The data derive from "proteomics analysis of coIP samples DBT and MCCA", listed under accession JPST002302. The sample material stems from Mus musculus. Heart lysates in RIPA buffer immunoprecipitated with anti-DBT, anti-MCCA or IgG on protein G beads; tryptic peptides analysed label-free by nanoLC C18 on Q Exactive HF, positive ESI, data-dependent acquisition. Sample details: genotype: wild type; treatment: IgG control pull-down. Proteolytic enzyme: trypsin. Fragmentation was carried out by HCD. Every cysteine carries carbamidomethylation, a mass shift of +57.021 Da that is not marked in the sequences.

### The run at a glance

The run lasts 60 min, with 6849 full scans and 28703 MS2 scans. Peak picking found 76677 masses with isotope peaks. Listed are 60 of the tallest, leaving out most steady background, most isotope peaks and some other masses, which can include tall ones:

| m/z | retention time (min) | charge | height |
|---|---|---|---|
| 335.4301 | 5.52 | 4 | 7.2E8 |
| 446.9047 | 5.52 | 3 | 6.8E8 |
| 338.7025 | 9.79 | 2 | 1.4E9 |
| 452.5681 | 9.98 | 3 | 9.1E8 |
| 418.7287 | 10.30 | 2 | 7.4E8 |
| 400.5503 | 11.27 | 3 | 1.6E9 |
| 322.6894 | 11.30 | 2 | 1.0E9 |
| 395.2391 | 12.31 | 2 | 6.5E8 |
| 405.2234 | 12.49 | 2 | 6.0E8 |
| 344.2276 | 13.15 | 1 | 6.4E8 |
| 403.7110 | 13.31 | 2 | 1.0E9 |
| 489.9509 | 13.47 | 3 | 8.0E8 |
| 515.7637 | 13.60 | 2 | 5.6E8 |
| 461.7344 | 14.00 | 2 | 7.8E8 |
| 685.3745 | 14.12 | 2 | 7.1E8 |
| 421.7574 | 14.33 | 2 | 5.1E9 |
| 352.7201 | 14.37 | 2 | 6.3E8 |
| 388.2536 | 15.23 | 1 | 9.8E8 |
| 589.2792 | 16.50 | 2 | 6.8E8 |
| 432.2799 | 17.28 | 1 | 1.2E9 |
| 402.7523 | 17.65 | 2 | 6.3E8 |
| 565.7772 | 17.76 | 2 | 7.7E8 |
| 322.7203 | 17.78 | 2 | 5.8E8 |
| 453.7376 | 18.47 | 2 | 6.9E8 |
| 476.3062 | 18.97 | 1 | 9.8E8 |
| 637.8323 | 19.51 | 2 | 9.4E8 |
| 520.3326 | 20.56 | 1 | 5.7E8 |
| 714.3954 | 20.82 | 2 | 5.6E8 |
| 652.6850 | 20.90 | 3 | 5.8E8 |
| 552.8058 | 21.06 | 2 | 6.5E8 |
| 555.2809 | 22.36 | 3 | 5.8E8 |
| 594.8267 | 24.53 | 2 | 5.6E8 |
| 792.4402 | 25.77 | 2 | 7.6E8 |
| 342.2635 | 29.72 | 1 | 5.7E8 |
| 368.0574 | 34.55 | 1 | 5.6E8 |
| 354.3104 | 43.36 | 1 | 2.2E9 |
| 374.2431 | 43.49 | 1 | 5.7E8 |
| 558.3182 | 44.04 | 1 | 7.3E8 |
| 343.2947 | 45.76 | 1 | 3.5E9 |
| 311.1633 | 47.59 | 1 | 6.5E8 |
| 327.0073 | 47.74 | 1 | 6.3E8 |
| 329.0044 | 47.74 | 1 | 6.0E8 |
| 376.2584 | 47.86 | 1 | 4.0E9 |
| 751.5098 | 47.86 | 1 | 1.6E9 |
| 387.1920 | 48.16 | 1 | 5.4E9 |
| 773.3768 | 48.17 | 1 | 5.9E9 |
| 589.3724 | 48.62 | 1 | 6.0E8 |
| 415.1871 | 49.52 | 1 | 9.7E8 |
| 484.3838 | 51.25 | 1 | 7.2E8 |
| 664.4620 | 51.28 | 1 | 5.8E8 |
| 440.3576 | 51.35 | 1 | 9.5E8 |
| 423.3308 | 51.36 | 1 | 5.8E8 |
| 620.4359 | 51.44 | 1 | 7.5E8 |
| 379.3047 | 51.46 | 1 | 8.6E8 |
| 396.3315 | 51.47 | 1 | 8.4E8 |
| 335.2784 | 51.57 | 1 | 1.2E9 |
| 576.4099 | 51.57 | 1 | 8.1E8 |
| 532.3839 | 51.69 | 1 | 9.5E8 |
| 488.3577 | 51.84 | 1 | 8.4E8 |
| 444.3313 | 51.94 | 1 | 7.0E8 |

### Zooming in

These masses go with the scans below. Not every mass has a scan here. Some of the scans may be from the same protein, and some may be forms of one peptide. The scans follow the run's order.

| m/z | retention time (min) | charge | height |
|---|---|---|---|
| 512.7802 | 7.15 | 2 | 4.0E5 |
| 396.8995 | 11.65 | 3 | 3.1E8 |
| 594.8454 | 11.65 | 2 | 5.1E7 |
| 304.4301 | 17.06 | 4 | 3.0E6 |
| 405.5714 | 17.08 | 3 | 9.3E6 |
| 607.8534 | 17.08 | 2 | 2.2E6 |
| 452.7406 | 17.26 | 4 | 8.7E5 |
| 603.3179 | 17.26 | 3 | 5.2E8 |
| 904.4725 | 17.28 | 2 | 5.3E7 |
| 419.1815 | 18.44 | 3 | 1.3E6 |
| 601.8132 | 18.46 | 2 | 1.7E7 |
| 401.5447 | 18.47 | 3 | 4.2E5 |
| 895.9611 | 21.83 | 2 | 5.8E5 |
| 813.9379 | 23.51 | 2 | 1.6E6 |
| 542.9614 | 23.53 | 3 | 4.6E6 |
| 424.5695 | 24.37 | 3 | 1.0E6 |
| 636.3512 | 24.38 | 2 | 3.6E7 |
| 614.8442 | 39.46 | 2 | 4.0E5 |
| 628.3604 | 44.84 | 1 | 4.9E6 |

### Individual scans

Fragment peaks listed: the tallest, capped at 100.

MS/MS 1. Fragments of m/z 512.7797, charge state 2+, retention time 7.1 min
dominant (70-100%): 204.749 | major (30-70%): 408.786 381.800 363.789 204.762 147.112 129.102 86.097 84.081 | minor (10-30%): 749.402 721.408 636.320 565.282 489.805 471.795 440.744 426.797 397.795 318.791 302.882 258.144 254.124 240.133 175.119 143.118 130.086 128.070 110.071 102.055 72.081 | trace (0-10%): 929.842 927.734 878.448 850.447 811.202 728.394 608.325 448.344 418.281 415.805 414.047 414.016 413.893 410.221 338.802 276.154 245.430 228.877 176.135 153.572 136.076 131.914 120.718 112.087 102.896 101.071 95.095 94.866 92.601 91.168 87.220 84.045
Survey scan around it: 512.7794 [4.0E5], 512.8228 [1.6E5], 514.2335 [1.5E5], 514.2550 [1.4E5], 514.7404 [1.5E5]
Leading candidate: (+26.02)-NRPGNALEK
ID confidence: moderate
Could also be: none close
Ion assignments: 147.11 = y1 +K, 276.15 = y2 +E, 728.39 = y7, 565.28 = b5, 636.32 = b6 +A, 749.40 = b7 +L, 878.45 = b8 +E, 129.10 = y1-H2O, 130.09 = y1-NH3, 258.14 = y2-H2O, 608.33 = a6, 721.41 = a7, 850.45 = a8, 84.05 = immonium E-H2O, 84.08 = immonium K-NH3, 86.10 = immonium L/I, 102.06 = immonium E, 112.09 = immonium R-NH3

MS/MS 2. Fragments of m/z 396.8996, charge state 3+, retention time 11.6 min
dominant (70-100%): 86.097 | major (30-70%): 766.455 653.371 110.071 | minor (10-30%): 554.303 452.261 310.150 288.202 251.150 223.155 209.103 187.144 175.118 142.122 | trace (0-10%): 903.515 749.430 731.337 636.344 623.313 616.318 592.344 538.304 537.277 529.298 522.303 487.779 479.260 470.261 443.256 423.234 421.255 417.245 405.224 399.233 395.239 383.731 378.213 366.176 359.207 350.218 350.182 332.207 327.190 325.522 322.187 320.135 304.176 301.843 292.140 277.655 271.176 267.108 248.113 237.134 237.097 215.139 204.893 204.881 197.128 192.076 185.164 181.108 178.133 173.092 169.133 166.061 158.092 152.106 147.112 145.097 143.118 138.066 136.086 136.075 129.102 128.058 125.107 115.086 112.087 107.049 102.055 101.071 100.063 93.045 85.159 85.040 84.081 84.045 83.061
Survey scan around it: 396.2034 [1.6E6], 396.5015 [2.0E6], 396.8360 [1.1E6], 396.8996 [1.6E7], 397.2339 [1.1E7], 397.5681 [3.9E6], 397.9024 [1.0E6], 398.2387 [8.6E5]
Leading candidate: ITAHLVHELR
ID confidence: very strong
Could also be: none close
Ion assignments: 175.12 = y1 +R, 288.20 = y2 +L, 417.25 = y3 +E, 554.30 = y4 +H, 277.66 = y4²⁺, 653.37 = y5 +V, 327.19 = y5²⁺, 766.46 = y6 +L, 383.73 = y6²⁺, 903.52 = y7 +H, 452.26 = y7²⁺, 301.84 = y7³⁺, 487.78 = y8²⁺ +A, 325.52 = y8³⁺, 538.30 = y9²⁺ +T, 215.14 = b2 +IT, 423.23 = b4 +AH, 158.09 = y1-NH3, 271.18 = y2-NH3, 399.23 = y3-H2O, 537.28 = y4-NH3, 636.34 = y5-NH3, 749.43 = y6-NH3, 443.26 = y7-H2O²⁺, 529.30 = y9-H2O²⁺, 197.13 = b2-H2O, 405.22 = b4-H2O, 187.14 = a2, 395.24 = a4, 145.10 = int(TA-CO), 173.09 = int(TA), 181.11 = int(AH-CO), 209.10 = int(AH), 223.16 = int(HL-CO), 237.13 = int(VH), 251.15 = int(HL), 267.11 = int(HE), 292.14 = int(TAH-H2O), 310.15 = int(TAH), 322.19 = int(AHL), 350.22 = int(HLV), 366.18 = int(VHE), 421.26 = int(AHLV), 479.26 = int(LVHE), 84.05 = immonium E-H2O, 86.10 = immonium L/I, 102.06 = immonium E, 110.07 = immonium H, 112.09 = immonium R-NH3

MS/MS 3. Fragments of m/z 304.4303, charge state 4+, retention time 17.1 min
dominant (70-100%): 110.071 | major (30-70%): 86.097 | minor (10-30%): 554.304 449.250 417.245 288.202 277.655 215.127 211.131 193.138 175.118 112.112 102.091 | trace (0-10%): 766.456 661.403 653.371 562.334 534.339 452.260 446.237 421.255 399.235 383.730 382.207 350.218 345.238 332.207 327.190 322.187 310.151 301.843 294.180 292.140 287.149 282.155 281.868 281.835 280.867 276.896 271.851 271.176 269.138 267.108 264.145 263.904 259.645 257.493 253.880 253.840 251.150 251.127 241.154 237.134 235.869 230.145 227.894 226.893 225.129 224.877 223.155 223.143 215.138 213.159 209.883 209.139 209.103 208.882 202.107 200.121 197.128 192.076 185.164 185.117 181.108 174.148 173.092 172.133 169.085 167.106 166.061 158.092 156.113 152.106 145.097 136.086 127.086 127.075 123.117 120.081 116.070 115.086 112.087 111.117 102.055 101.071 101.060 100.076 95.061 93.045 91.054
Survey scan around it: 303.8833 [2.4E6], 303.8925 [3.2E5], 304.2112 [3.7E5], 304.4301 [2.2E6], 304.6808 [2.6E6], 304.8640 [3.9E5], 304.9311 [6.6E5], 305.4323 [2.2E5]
Compared with scan 2, the neutral mass is about 26.02 Da heavier. Recurring here: scan 2's y4, y4²⁺, y5, y5²⁺, y6, y6²⁺, y7²⁺ and y7³⁺. Moved by the same mass: scan 2's b2 to 241.15, b4 to 449.25.
Leading candidate: (+26.02)-ITAHLVHELR
ID confidence: strong
Could also be: none close
Ion assignments: 175.12 = y1 +R, 288.20 = y2 +L, 417.25 = y3 +E, 554.30 = y4 +H, 277.66 = y4²⁺, 653.37 = y5 +V, 327.19 = y5²⁺, 766.46 = y6 +L, 383.73 = y6²⁺, 452.26 = y7²⁺ +H, 301.84 = y7³⁺, 241.15 = b2 +(+26.02)-IT, 449.25 = b4 +AH, 225.13 = b4²⁺, 562.33 = b5 +L, 661.40 = b6 +V, 158.09 = y1-NH3, 271.18 = y2-NH3, 399.24 = y3-H2O, 200.12 = y3-H2O²⁺, 223.14 = b2-H2O, 294.18 = b3-H2O, 112.11 = a1, 213.16 = a2, 421.26 = a4, 534.34 = a5, 145.10 = int(TA-CO), 173.09 = int(TA), 181.11 = int(AH-CO), 209.10 = int(AH), 209.14 = int(VH-CO), 223.16 = int(HL-CO), 237.13 = int(VH), 251.15 = int(HL), 267.11 = int(HE), 292.14 = int(TAH-H2O), 310.15 = int(TAH), 322.19 = int(AHL), 350.22 = int(HLV), 86.10 = immonium L/I, 102.06 = immonium E, 110.07 = immonium H, 112.09 = immonium R-NH3

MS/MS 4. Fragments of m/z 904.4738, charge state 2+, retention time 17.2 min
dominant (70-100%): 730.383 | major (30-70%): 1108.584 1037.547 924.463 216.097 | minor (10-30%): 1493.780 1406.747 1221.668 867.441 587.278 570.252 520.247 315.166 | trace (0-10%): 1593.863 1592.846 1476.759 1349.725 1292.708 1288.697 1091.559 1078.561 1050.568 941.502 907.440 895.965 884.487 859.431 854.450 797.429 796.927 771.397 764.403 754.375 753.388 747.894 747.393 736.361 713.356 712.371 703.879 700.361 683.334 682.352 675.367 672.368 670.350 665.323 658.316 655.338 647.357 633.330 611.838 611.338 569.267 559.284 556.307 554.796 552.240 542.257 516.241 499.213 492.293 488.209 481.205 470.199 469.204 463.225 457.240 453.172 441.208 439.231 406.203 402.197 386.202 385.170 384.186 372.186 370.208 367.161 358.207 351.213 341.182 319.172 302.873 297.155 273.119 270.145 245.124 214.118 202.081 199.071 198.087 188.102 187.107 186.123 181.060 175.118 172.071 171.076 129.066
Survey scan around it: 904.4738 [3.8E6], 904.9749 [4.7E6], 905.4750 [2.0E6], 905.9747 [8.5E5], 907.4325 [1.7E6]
Leading candidate: TNVSGGAIALGHPLGGSGSR
ID confidence: very strong
Could also be: none close
Ion assignments: 175.12 = y1 +R, 319.17 = y3 +GS, 406.20 = y4 +S, 463.23 = y5 +G, 520.25 = y6 +G, 633.33 = y7 +L, 730.38 = y8 +P, 867.44 = y9 +H, 924.46 = y10 +G, 1037.55 = y11 +L, 1108.58 = y12 +A, 554.80 = y12²⁺, 1221.67 = y13 +I, 611.34 = y13²⁺, 1292.71 = y14 +A, 1349.73 = y15 +G, 675.37 = y15²⁺, 1406.75 = y16 +G, 703.88 = y16²⁺, 1493.78 = y17 +S, 747.39 = y17²⁺, 1592.85 = y18 +V, 796.93 = y18²⁺, 216.10 = b2 +TN, 315.17 = b3 +V, 402.20 = b4 +S, 516.24 = b6 +GG, 587.28 = b7 +A, 700.36 = b8 +I, 771.40 = b9 +A, 884.49 = b10 +L, 941.50 = b11 +G, 1078.56 = b12 +H, 1288.70 = b14 +PL, 245.12 = y2-NH3, 712.37 = y8-H2O, 713.36 = y8-NH3, 907.44 = y10-NH3, 1091.56 = y12-NH3, 1476.76 = y17-NH3, 198.09 = b2-H2O, 199.07 = b2-NH3, 297.16 = b3-H2O, 384.19 = b4-H2O, 385.17 = b4-NH3, 441.21 = b5-H2O, 499.21 = b6-NH3, 569.27 = b7-H2O, 570.25 = b7-NH3, 682.35 = b8-H2O, 683.33 = b8-NH3, 753.39 = b9-H2O, 754.38 = b9-NH3, 188.10 = a2, 559.28 = a7, 672.37 = a8, 1050.57 = a12, 895.97 = precursor-NH3²⁺, 129.07 = int(GA), 186.12 = int(NV-CO), 187.11 = int(VS), 202.08 = int(SGG), 214.12 = int(NV), 273.12 = int(SGGA), 611.84 = y13²⁺ iso1, 747.89 = y17²⁺ iso1, 797.43 = y18²⁺ iso1

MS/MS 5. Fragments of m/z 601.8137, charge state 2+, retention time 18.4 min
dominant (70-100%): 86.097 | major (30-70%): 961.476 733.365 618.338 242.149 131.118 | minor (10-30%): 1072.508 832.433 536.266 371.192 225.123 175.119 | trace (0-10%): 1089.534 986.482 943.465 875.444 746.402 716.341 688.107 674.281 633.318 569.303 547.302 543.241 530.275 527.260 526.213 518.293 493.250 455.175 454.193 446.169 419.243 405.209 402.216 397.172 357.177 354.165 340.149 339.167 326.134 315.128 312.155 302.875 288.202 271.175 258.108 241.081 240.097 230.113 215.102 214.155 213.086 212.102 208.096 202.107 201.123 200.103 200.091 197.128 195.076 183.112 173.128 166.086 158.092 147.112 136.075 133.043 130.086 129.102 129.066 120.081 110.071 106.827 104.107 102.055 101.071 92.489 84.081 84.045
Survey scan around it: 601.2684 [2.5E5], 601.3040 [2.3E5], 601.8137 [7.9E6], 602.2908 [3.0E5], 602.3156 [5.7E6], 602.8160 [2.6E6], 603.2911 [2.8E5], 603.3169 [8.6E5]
Leading candidate: IQEVDAQMLR
ID confidence: very strong
Could also be: none close
Ion assignments: 175.12 = y1 +R, 288.20 = y2 +L, 419.24 = y3 +M, 547.30 = y4 +Q, 618.34 = y5 +A, 733.37 = y6 +D, 832.43 = y7 +V, 961.48 = y8 +E, 1089.53 = y9 +Q, 242.15 = b2 +IQ, 371.19 = b3 +E, 158.09 = y1-NH3, 271.18 = y2-NH3, 402.22 = y3-NH3, 530.28 = y4-NH3, 716.34 = y6-NH3, 943.47 = y8-H2O, 1072.51 = y9-NH3, 536.27 = y9-H2O²⁺, 225.12 = b2-NH3, 354.17 = b3-NH3, 214.16 = a2, 200.10 = int(AQ), 215.10 = int(VD), 230.11 = int(QE-CO), 240.10 = int(QE-H2O), 258.11 = int(QE), 315.13 = int(DAQ), 339.17 = int(QEV-H2O), 357.18 = int(QEV), 446.17 = int(DAQM), 84.05 = immonium E-H2O, 86.10 = immonium L/I, 101.07 = immonium Q, 102.06 = immonium E

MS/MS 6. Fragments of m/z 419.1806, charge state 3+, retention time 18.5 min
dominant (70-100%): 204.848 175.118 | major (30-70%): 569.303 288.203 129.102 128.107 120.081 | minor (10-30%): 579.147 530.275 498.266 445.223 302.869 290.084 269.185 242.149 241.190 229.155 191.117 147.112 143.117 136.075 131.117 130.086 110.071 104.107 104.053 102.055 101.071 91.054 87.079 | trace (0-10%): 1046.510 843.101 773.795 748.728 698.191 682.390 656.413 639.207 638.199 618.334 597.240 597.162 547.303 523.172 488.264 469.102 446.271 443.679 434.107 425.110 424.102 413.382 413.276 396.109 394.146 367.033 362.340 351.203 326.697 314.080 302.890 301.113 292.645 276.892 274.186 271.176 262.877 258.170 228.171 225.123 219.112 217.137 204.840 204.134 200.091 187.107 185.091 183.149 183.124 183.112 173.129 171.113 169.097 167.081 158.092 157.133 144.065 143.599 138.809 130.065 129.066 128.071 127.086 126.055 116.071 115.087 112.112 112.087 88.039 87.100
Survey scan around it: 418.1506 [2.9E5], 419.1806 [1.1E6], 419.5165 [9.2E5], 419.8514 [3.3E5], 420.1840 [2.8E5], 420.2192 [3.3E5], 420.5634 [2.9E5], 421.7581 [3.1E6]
Compared with scan 5, the neutral mass is about 52.91 Da heavier. Shared peaks include scan 5's b2, y1, y2, y4 and y5. Shifted by that mass: scan 5's b3 to 424.10.
Leading candidate: IQEVDAQMLR plus an iron(III) ion in place of three protons (+52.911 Da), site not determined
ID confidence: strong
Could also be: none close
Ion assignments: 175.12 = y1 +R, 288.20 = y2 +L, 547.30 = y4 +QM, 618.33 = y5 +A, 242.15 = b2 +IQ, 424.10 = b3 +E(+52.91), 523.17 = b4 +V, 638.20 = b5 +D, 158.09 = y1-NH3, 271.18 = y2-NH3, 530.28 = y4-NH3, 225.12 = b2-NH3, 396.11 = a3, 88.04 = immonium D, 101.07 = immonium Q, 104.05 = immonium M, 112.09 = immonium R-NH3

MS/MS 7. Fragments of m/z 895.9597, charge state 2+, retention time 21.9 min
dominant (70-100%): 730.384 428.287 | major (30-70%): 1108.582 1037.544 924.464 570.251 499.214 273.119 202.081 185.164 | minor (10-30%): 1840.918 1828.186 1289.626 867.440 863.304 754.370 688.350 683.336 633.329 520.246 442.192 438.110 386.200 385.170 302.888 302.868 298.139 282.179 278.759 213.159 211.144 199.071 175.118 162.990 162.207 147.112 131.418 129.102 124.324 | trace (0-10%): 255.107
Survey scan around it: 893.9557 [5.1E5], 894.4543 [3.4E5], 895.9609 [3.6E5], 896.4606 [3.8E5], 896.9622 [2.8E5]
Compared with scan 4, the neutral mass is about 17.03 Da lighter. The peaks in common include scan 4's y1, y6, y7, y8, y11 and y12. Shifted by that mass: that scan's b2 to 199.07, b3 to 298.14, b4 to 385.17, b6 to 499.21, b7 to 570.25.
Leading candidate: TN(-17.03)VSGGAIALGHPLGGSGSR
ID confidence: moderate
Could also be: none close
Ion assignments: 175.12 = y1 +R, 520.25 = y6, 633.33 = y7 +L, 730.38 = y8 +P, 1037.54 = y11 +LGH, 1108.58 = y12 +A, 199.07 = b2 +TN(-17.03), 298.14 = b3 +V, 385.17 = b4 +S, 442.19 = b5 +G, 499.21 = b6 +G, 570.25 = b7 +A, 683.34 = b8 +I, 754.37 = b9 +A, 202.08 = int(SGG), 211.14 = int(PL), 273.12 = int(SGGA)

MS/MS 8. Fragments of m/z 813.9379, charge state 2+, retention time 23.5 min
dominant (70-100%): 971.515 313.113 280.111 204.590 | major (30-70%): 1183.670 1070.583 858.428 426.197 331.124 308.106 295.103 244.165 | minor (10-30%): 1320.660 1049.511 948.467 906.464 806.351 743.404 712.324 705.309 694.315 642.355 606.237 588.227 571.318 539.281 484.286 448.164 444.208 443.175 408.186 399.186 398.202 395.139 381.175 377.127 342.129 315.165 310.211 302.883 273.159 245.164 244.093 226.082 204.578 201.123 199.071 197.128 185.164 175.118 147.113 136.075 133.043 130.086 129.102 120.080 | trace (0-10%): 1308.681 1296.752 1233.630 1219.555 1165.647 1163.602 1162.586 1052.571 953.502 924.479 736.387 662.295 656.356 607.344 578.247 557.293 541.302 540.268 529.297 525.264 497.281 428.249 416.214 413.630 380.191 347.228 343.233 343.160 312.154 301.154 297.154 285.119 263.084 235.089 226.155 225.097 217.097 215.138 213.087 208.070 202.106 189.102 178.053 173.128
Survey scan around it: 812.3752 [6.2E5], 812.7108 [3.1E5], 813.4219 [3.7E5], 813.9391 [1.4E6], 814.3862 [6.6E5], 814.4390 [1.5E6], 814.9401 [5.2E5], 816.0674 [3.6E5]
Leading candidate: ENSLLVLDTASHSIK
ID confidence: very strong
Could also be: none close
Ion assignments: 147.11 = y1 +K, 347.23 = y3 +SI, 484.29 = y4 +H, 571.32 = y5 +S, 642.36 = y6 +A, 743.40 = y7 +T, 858.43 = y8 +D, 971.52 = y9 +L, 1070.58 = y10 +V, 1183.67 = y11 +L, 1296.75 = y12 +L, 244.09 = b2 +EN, 331.12 = b3 +S, 444.21 = b4 +L, 557.29 = b5 +L, 656.36 = b6 +V, 129.10 = y1-H2O, 130.09 = y1-NH3, 953.50 = y9-H2O, 1052.57 = y10-H2O, 1165.65 = y11-H2O, 226.08 = b2-H2O, 313.11 = b3-H2O, 426.20 = b4-H2O, 539.28 = b5-H2O, 540.27 = b5-NH3, 416.21 = a4, 529.30 = a5, 297.15 = int(NSL-H2O), 315.17 = int(NSL), 428.25 = int(NSLL)

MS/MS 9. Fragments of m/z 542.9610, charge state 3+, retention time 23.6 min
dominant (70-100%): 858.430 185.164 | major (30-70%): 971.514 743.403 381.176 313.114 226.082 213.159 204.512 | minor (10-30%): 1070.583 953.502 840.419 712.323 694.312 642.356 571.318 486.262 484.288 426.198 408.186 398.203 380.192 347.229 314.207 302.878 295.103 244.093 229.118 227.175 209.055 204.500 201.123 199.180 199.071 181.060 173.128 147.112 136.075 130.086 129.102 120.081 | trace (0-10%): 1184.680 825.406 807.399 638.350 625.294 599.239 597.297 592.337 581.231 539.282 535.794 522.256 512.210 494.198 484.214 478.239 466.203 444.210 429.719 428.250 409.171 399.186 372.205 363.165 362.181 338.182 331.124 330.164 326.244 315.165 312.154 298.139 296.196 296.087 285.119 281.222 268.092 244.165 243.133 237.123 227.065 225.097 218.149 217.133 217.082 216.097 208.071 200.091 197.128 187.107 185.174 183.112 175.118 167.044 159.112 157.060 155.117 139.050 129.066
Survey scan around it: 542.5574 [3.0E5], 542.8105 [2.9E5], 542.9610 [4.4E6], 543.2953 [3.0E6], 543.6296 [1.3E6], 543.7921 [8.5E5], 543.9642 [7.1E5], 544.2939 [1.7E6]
The same neutral mass as scan 8, at another charge and at about the same time. The peaks in common include that scan's y3, y4, y5, y6, y7, y8, y9 and y10.
Leading candidate: ENSLLVLDTASHSIK
ID confidence: very strong
Could also be: none close
Ion assignments: 147.11 = y1 +K, 347.23 = y3 +SI, 484.29 = y4 +H, 571.32 = y5 +S, 642.36 = y6 +A, 743.40 = y7 +T, 372.21 = y7²⁺, 858.43 = y8 +D, 429.72 = y8²⁺, 971.51 = y9 +L, 486.26 = y9²⁺, 1070.58 = y10 +V, 535.79 = y10²⁺, 592.34 = y11²⁺ +L, 244.09 = b2 +EN, 331.12 = b3 +S, 444.21 = b4 +L, 129.10 = y1-H2O, 130.09 = y1-NH3, 840.42 = y8-H2O, 953.50 = y9-H2O, 226.08 = b2-H2O, 227.07 = b2-NH3, 313.11 = b3-H2O, 426.20 = b4-H2O, 539.28 = b5-H2O, 638.35 = b6-H2O, 216.10 = a2, 296.20 = int(SLL-H2O), 312.15 = int(LDT-H2O), 314.21 = int(SLL), 315.17 = int(NSL), 326.24 = int(LLV), 330.16 = int(LDT), 338.18 = int(HSI), 428.25 = int(NSLL)

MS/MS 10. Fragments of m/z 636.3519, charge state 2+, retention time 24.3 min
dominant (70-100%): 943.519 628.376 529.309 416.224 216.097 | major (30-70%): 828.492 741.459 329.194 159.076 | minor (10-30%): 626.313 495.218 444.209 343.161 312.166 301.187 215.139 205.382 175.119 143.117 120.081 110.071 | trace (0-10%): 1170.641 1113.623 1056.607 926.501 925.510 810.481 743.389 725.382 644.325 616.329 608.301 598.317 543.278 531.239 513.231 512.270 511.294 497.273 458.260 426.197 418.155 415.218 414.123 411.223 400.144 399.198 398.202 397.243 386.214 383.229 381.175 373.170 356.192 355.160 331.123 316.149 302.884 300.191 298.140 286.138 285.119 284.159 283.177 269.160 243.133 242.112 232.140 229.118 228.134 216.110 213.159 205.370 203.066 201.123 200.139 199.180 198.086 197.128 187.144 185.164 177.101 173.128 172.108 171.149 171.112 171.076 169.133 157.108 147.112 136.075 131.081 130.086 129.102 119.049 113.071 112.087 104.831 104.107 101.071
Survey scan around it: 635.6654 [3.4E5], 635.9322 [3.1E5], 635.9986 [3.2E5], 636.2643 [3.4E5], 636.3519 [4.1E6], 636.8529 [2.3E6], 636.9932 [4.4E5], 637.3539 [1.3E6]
Leading candidate: TGGLDSLVLSPGR
ID confidence: very strong
Could also be: none close
Ion assignments: 175.12 = y1 +R, 232.14 = y2 +G, 329.19 = y3 +P, 416.22 = y4 +S, 529.31 = y5 +L, 628.38 = y6 +V, 741.46 = y7 +L, 828.49 = y8 +S, 1056.61 = y10 +LD, 1113.62 = y11 +G, 1170.64 = y12 +G, 159.08 = b2 +TG, 216.10 = b3 +G, 444.21 = b5 +LD, 531.24 = b6 +S, 644.33 = b7 +L, 743.39 = b8 +V, 157.11 = y1-H2O, 312.17 = y3-NH3, 399.20 = y4-NH3, 511.29 = y5-H2O, 810.48 = y8-H2O, 926.50 = y9-NH3, 198.09 = b3-H2O, 426.20 = b5-H2O, 513.23 = b6-H2O, 626.31 = b7-H2O, 725.38 = b8-H2O, 131.08 = a2, 616.33 = a7, 143.12 = int(GL-CO), 171.11 = int(GL), 173.13 = int(SL-CO), 185.16 = int(LV-CO), 201.12 = int(SL), 203.07 = int(DS), 213.16 = int(LV), 228.13 = int(GGL), 229.12 = int(LD), 242.11 = int(SPG), 286.14 = int(GLD), 298.14 = int(LDS-H2O), 300.19 = int(SLV), 316.15 = int(LDS), 343.16 = int(GGLD), 373.17 = int(GLDS), 397.24 = int(VLSP), 415.22 = int(DSLV), 112.09 = immonium R-NH3

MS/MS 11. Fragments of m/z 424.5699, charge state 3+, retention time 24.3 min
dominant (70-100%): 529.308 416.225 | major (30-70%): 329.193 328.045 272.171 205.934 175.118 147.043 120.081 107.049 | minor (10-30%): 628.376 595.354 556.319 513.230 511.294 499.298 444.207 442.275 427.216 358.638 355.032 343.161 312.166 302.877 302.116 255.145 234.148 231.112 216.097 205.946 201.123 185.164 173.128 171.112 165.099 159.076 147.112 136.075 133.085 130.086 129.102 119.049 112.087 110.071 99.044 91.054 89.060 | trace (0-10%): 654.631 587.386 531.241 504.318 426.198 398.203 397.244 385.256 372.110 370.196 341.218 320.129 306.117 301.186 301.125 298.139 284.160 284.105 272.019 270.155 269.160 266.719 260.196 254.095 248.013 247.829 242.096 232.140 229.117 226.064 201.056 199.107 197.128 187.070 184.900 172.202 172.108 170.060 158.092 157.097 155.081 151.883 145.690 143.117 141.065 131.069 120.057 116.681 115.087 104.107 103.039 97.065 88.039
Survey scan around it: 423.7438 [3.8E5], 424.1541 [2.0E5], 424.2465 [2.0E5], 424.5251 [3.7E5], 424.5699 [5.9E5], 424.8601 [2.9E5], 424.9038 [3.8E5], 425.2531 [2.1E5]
The same neutral mass as scan 10, in a different charge state and at about the same time. Shared peaks include scan 10's b5, b6, y1, y2, y3, y4, y5 and y6.
Leading candidate: TGGLDSLVLSPGR
ID confidence: very strong
Could also be: none close
Ion assignments: 175.12 = y1 +R, 232.14 = y2 +G, 329.19 = y3 +P, 165.10 = y3²⁺, 416.23 = y4 +S, 529.31 = y5 +L, 628.38 = y6 +V, 159.08 = b2 +TG, 216.10 = b3 +G, 444.21 = b5 +LD, 531.24 = b6 +S, 158.09 = y1-NH3, 312.17 = y3-NH3, 511.29 = y5-H2O, 141.07 = b2-H2O, 426.20 = b5-H2O, 513.23 = b6-H2O, 343.16 = int(GGLD), 397.24 = int(VLSP), 88.04 = immonium D, 112.09 = immonium R-NH3

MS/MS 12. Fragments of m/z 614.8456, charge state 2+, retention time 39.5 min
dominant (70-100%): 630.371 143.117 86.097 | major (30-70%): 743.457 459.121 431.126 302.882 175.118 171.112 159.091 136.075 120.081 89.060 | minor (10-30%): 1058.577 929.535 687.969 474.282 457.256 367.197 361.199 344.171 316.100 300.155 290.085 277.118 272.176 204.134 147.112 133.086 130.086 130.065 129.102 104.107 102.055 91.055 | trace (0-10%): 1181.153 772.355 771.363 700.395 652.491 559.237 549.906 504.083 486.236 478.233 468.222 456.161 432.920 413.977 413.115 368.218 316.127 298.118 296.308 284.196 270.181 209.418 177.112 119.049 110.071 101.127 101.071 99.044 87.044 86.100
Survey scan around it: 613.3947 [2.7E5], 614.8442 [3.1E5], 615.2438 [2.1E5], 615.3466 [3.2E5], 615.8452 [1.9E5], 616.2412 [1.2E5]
Leading candidate: GLEWLGVIWR
ID confidence: very strong
Could also be: none close
Ion assignments: 175.12 = y1 +R, 361.20 = y2 +W, 474.28 = y3 +I, 630.37 = y5 +GV, 743.46 = y6 +L, 929.54 = y7 +W, 1058.58 = y8 +E, 171.11 = b2 +GL, 300.16 = b3 +E, 486.24 = b4 +W, 344.17 = y2-NH3, 457.26 = y3-NH3, 468.22 = b4-H2O, 143.12 = a2, 270.18 = int(LGV), 298.12 = int(EW-H2O), 316.13 = int(EW), 86.10 = immonium L/I, 102.06 = immonium E, 159.09 = immonium W

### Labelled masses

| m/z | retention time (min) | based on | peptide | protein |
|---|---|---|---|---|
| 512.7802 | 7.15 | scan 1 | (+26.02)-NRPGNALEK (uncertain) | Uqcrc1, if the peptide is right |
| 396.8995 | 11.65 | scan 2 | ITAHLVHELR | Acaa2 |
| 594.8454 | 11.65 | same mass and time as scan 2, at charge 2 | ITAHLVHELR | Acaa2 |
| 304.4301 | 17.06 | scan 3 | (+26.02)-ITAHLVHELR | Acaa2 |
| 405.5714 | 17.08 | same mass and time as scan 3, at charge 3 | (+26.02)-ITAHLVHELR | Acaa2 |
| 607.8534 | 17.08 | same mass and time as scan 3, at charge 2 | (+26.02)-ITAHLVHELR | Acaa2 |
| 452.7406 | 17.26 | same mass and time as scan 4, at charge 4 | TNVSGGAIALGHPLGGSGSR | Acaa2 |
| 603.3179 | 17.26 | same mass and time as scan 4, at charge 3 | TNVSGGAIALGHPLGGSGSR | Acaa2 |
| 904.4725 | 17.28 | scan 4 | TNVSGGAIALGHPLGGSGSR | Acaa2 |
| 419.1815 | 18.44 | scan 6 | IQEVDAQMLR, carrying an iron(III) ion in place of three protons (+52.911 Da) at an undetermined site | Uqcrc1 |
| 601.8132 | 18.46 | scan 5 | IQEVDAQMLR | Uqcrc1 |
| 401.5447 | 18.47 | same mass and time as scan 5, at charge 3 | IQEVDAQMLR | Uqcrc1 |
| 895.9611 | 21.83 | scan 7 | TN(-17.03)VSGGAIALGHPLGGSGSR (uncertain) | Acaa2, if the peptide is right |
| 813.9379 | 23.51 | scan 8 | ENSLLVLDTASHSIK | Nhlrc1 |
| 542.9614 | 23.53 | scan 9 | ENSLLVLDTASHSIK | Nhlrc1 |
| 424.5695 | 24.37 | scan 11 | TGGLDSLVLSPGR | Adprhl1 |
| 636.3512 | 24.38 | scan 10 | TGGLDSLVLSPGR | Adprhl1 |
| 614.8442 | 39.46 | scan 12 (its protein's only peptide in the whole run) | GLEWLGVIWR | Ighv2-5 (rests on one peptide) |
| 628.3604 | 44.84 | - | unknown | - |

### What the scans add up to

- Scans 2, 3 and 4: 2 peptides of 3-ketoacyl-CoA thiolase, mitochondrial (Acaa2, Q8BWT1). These scans cover residues 341-370 of its 397 residues. Scan 7 may belong here too.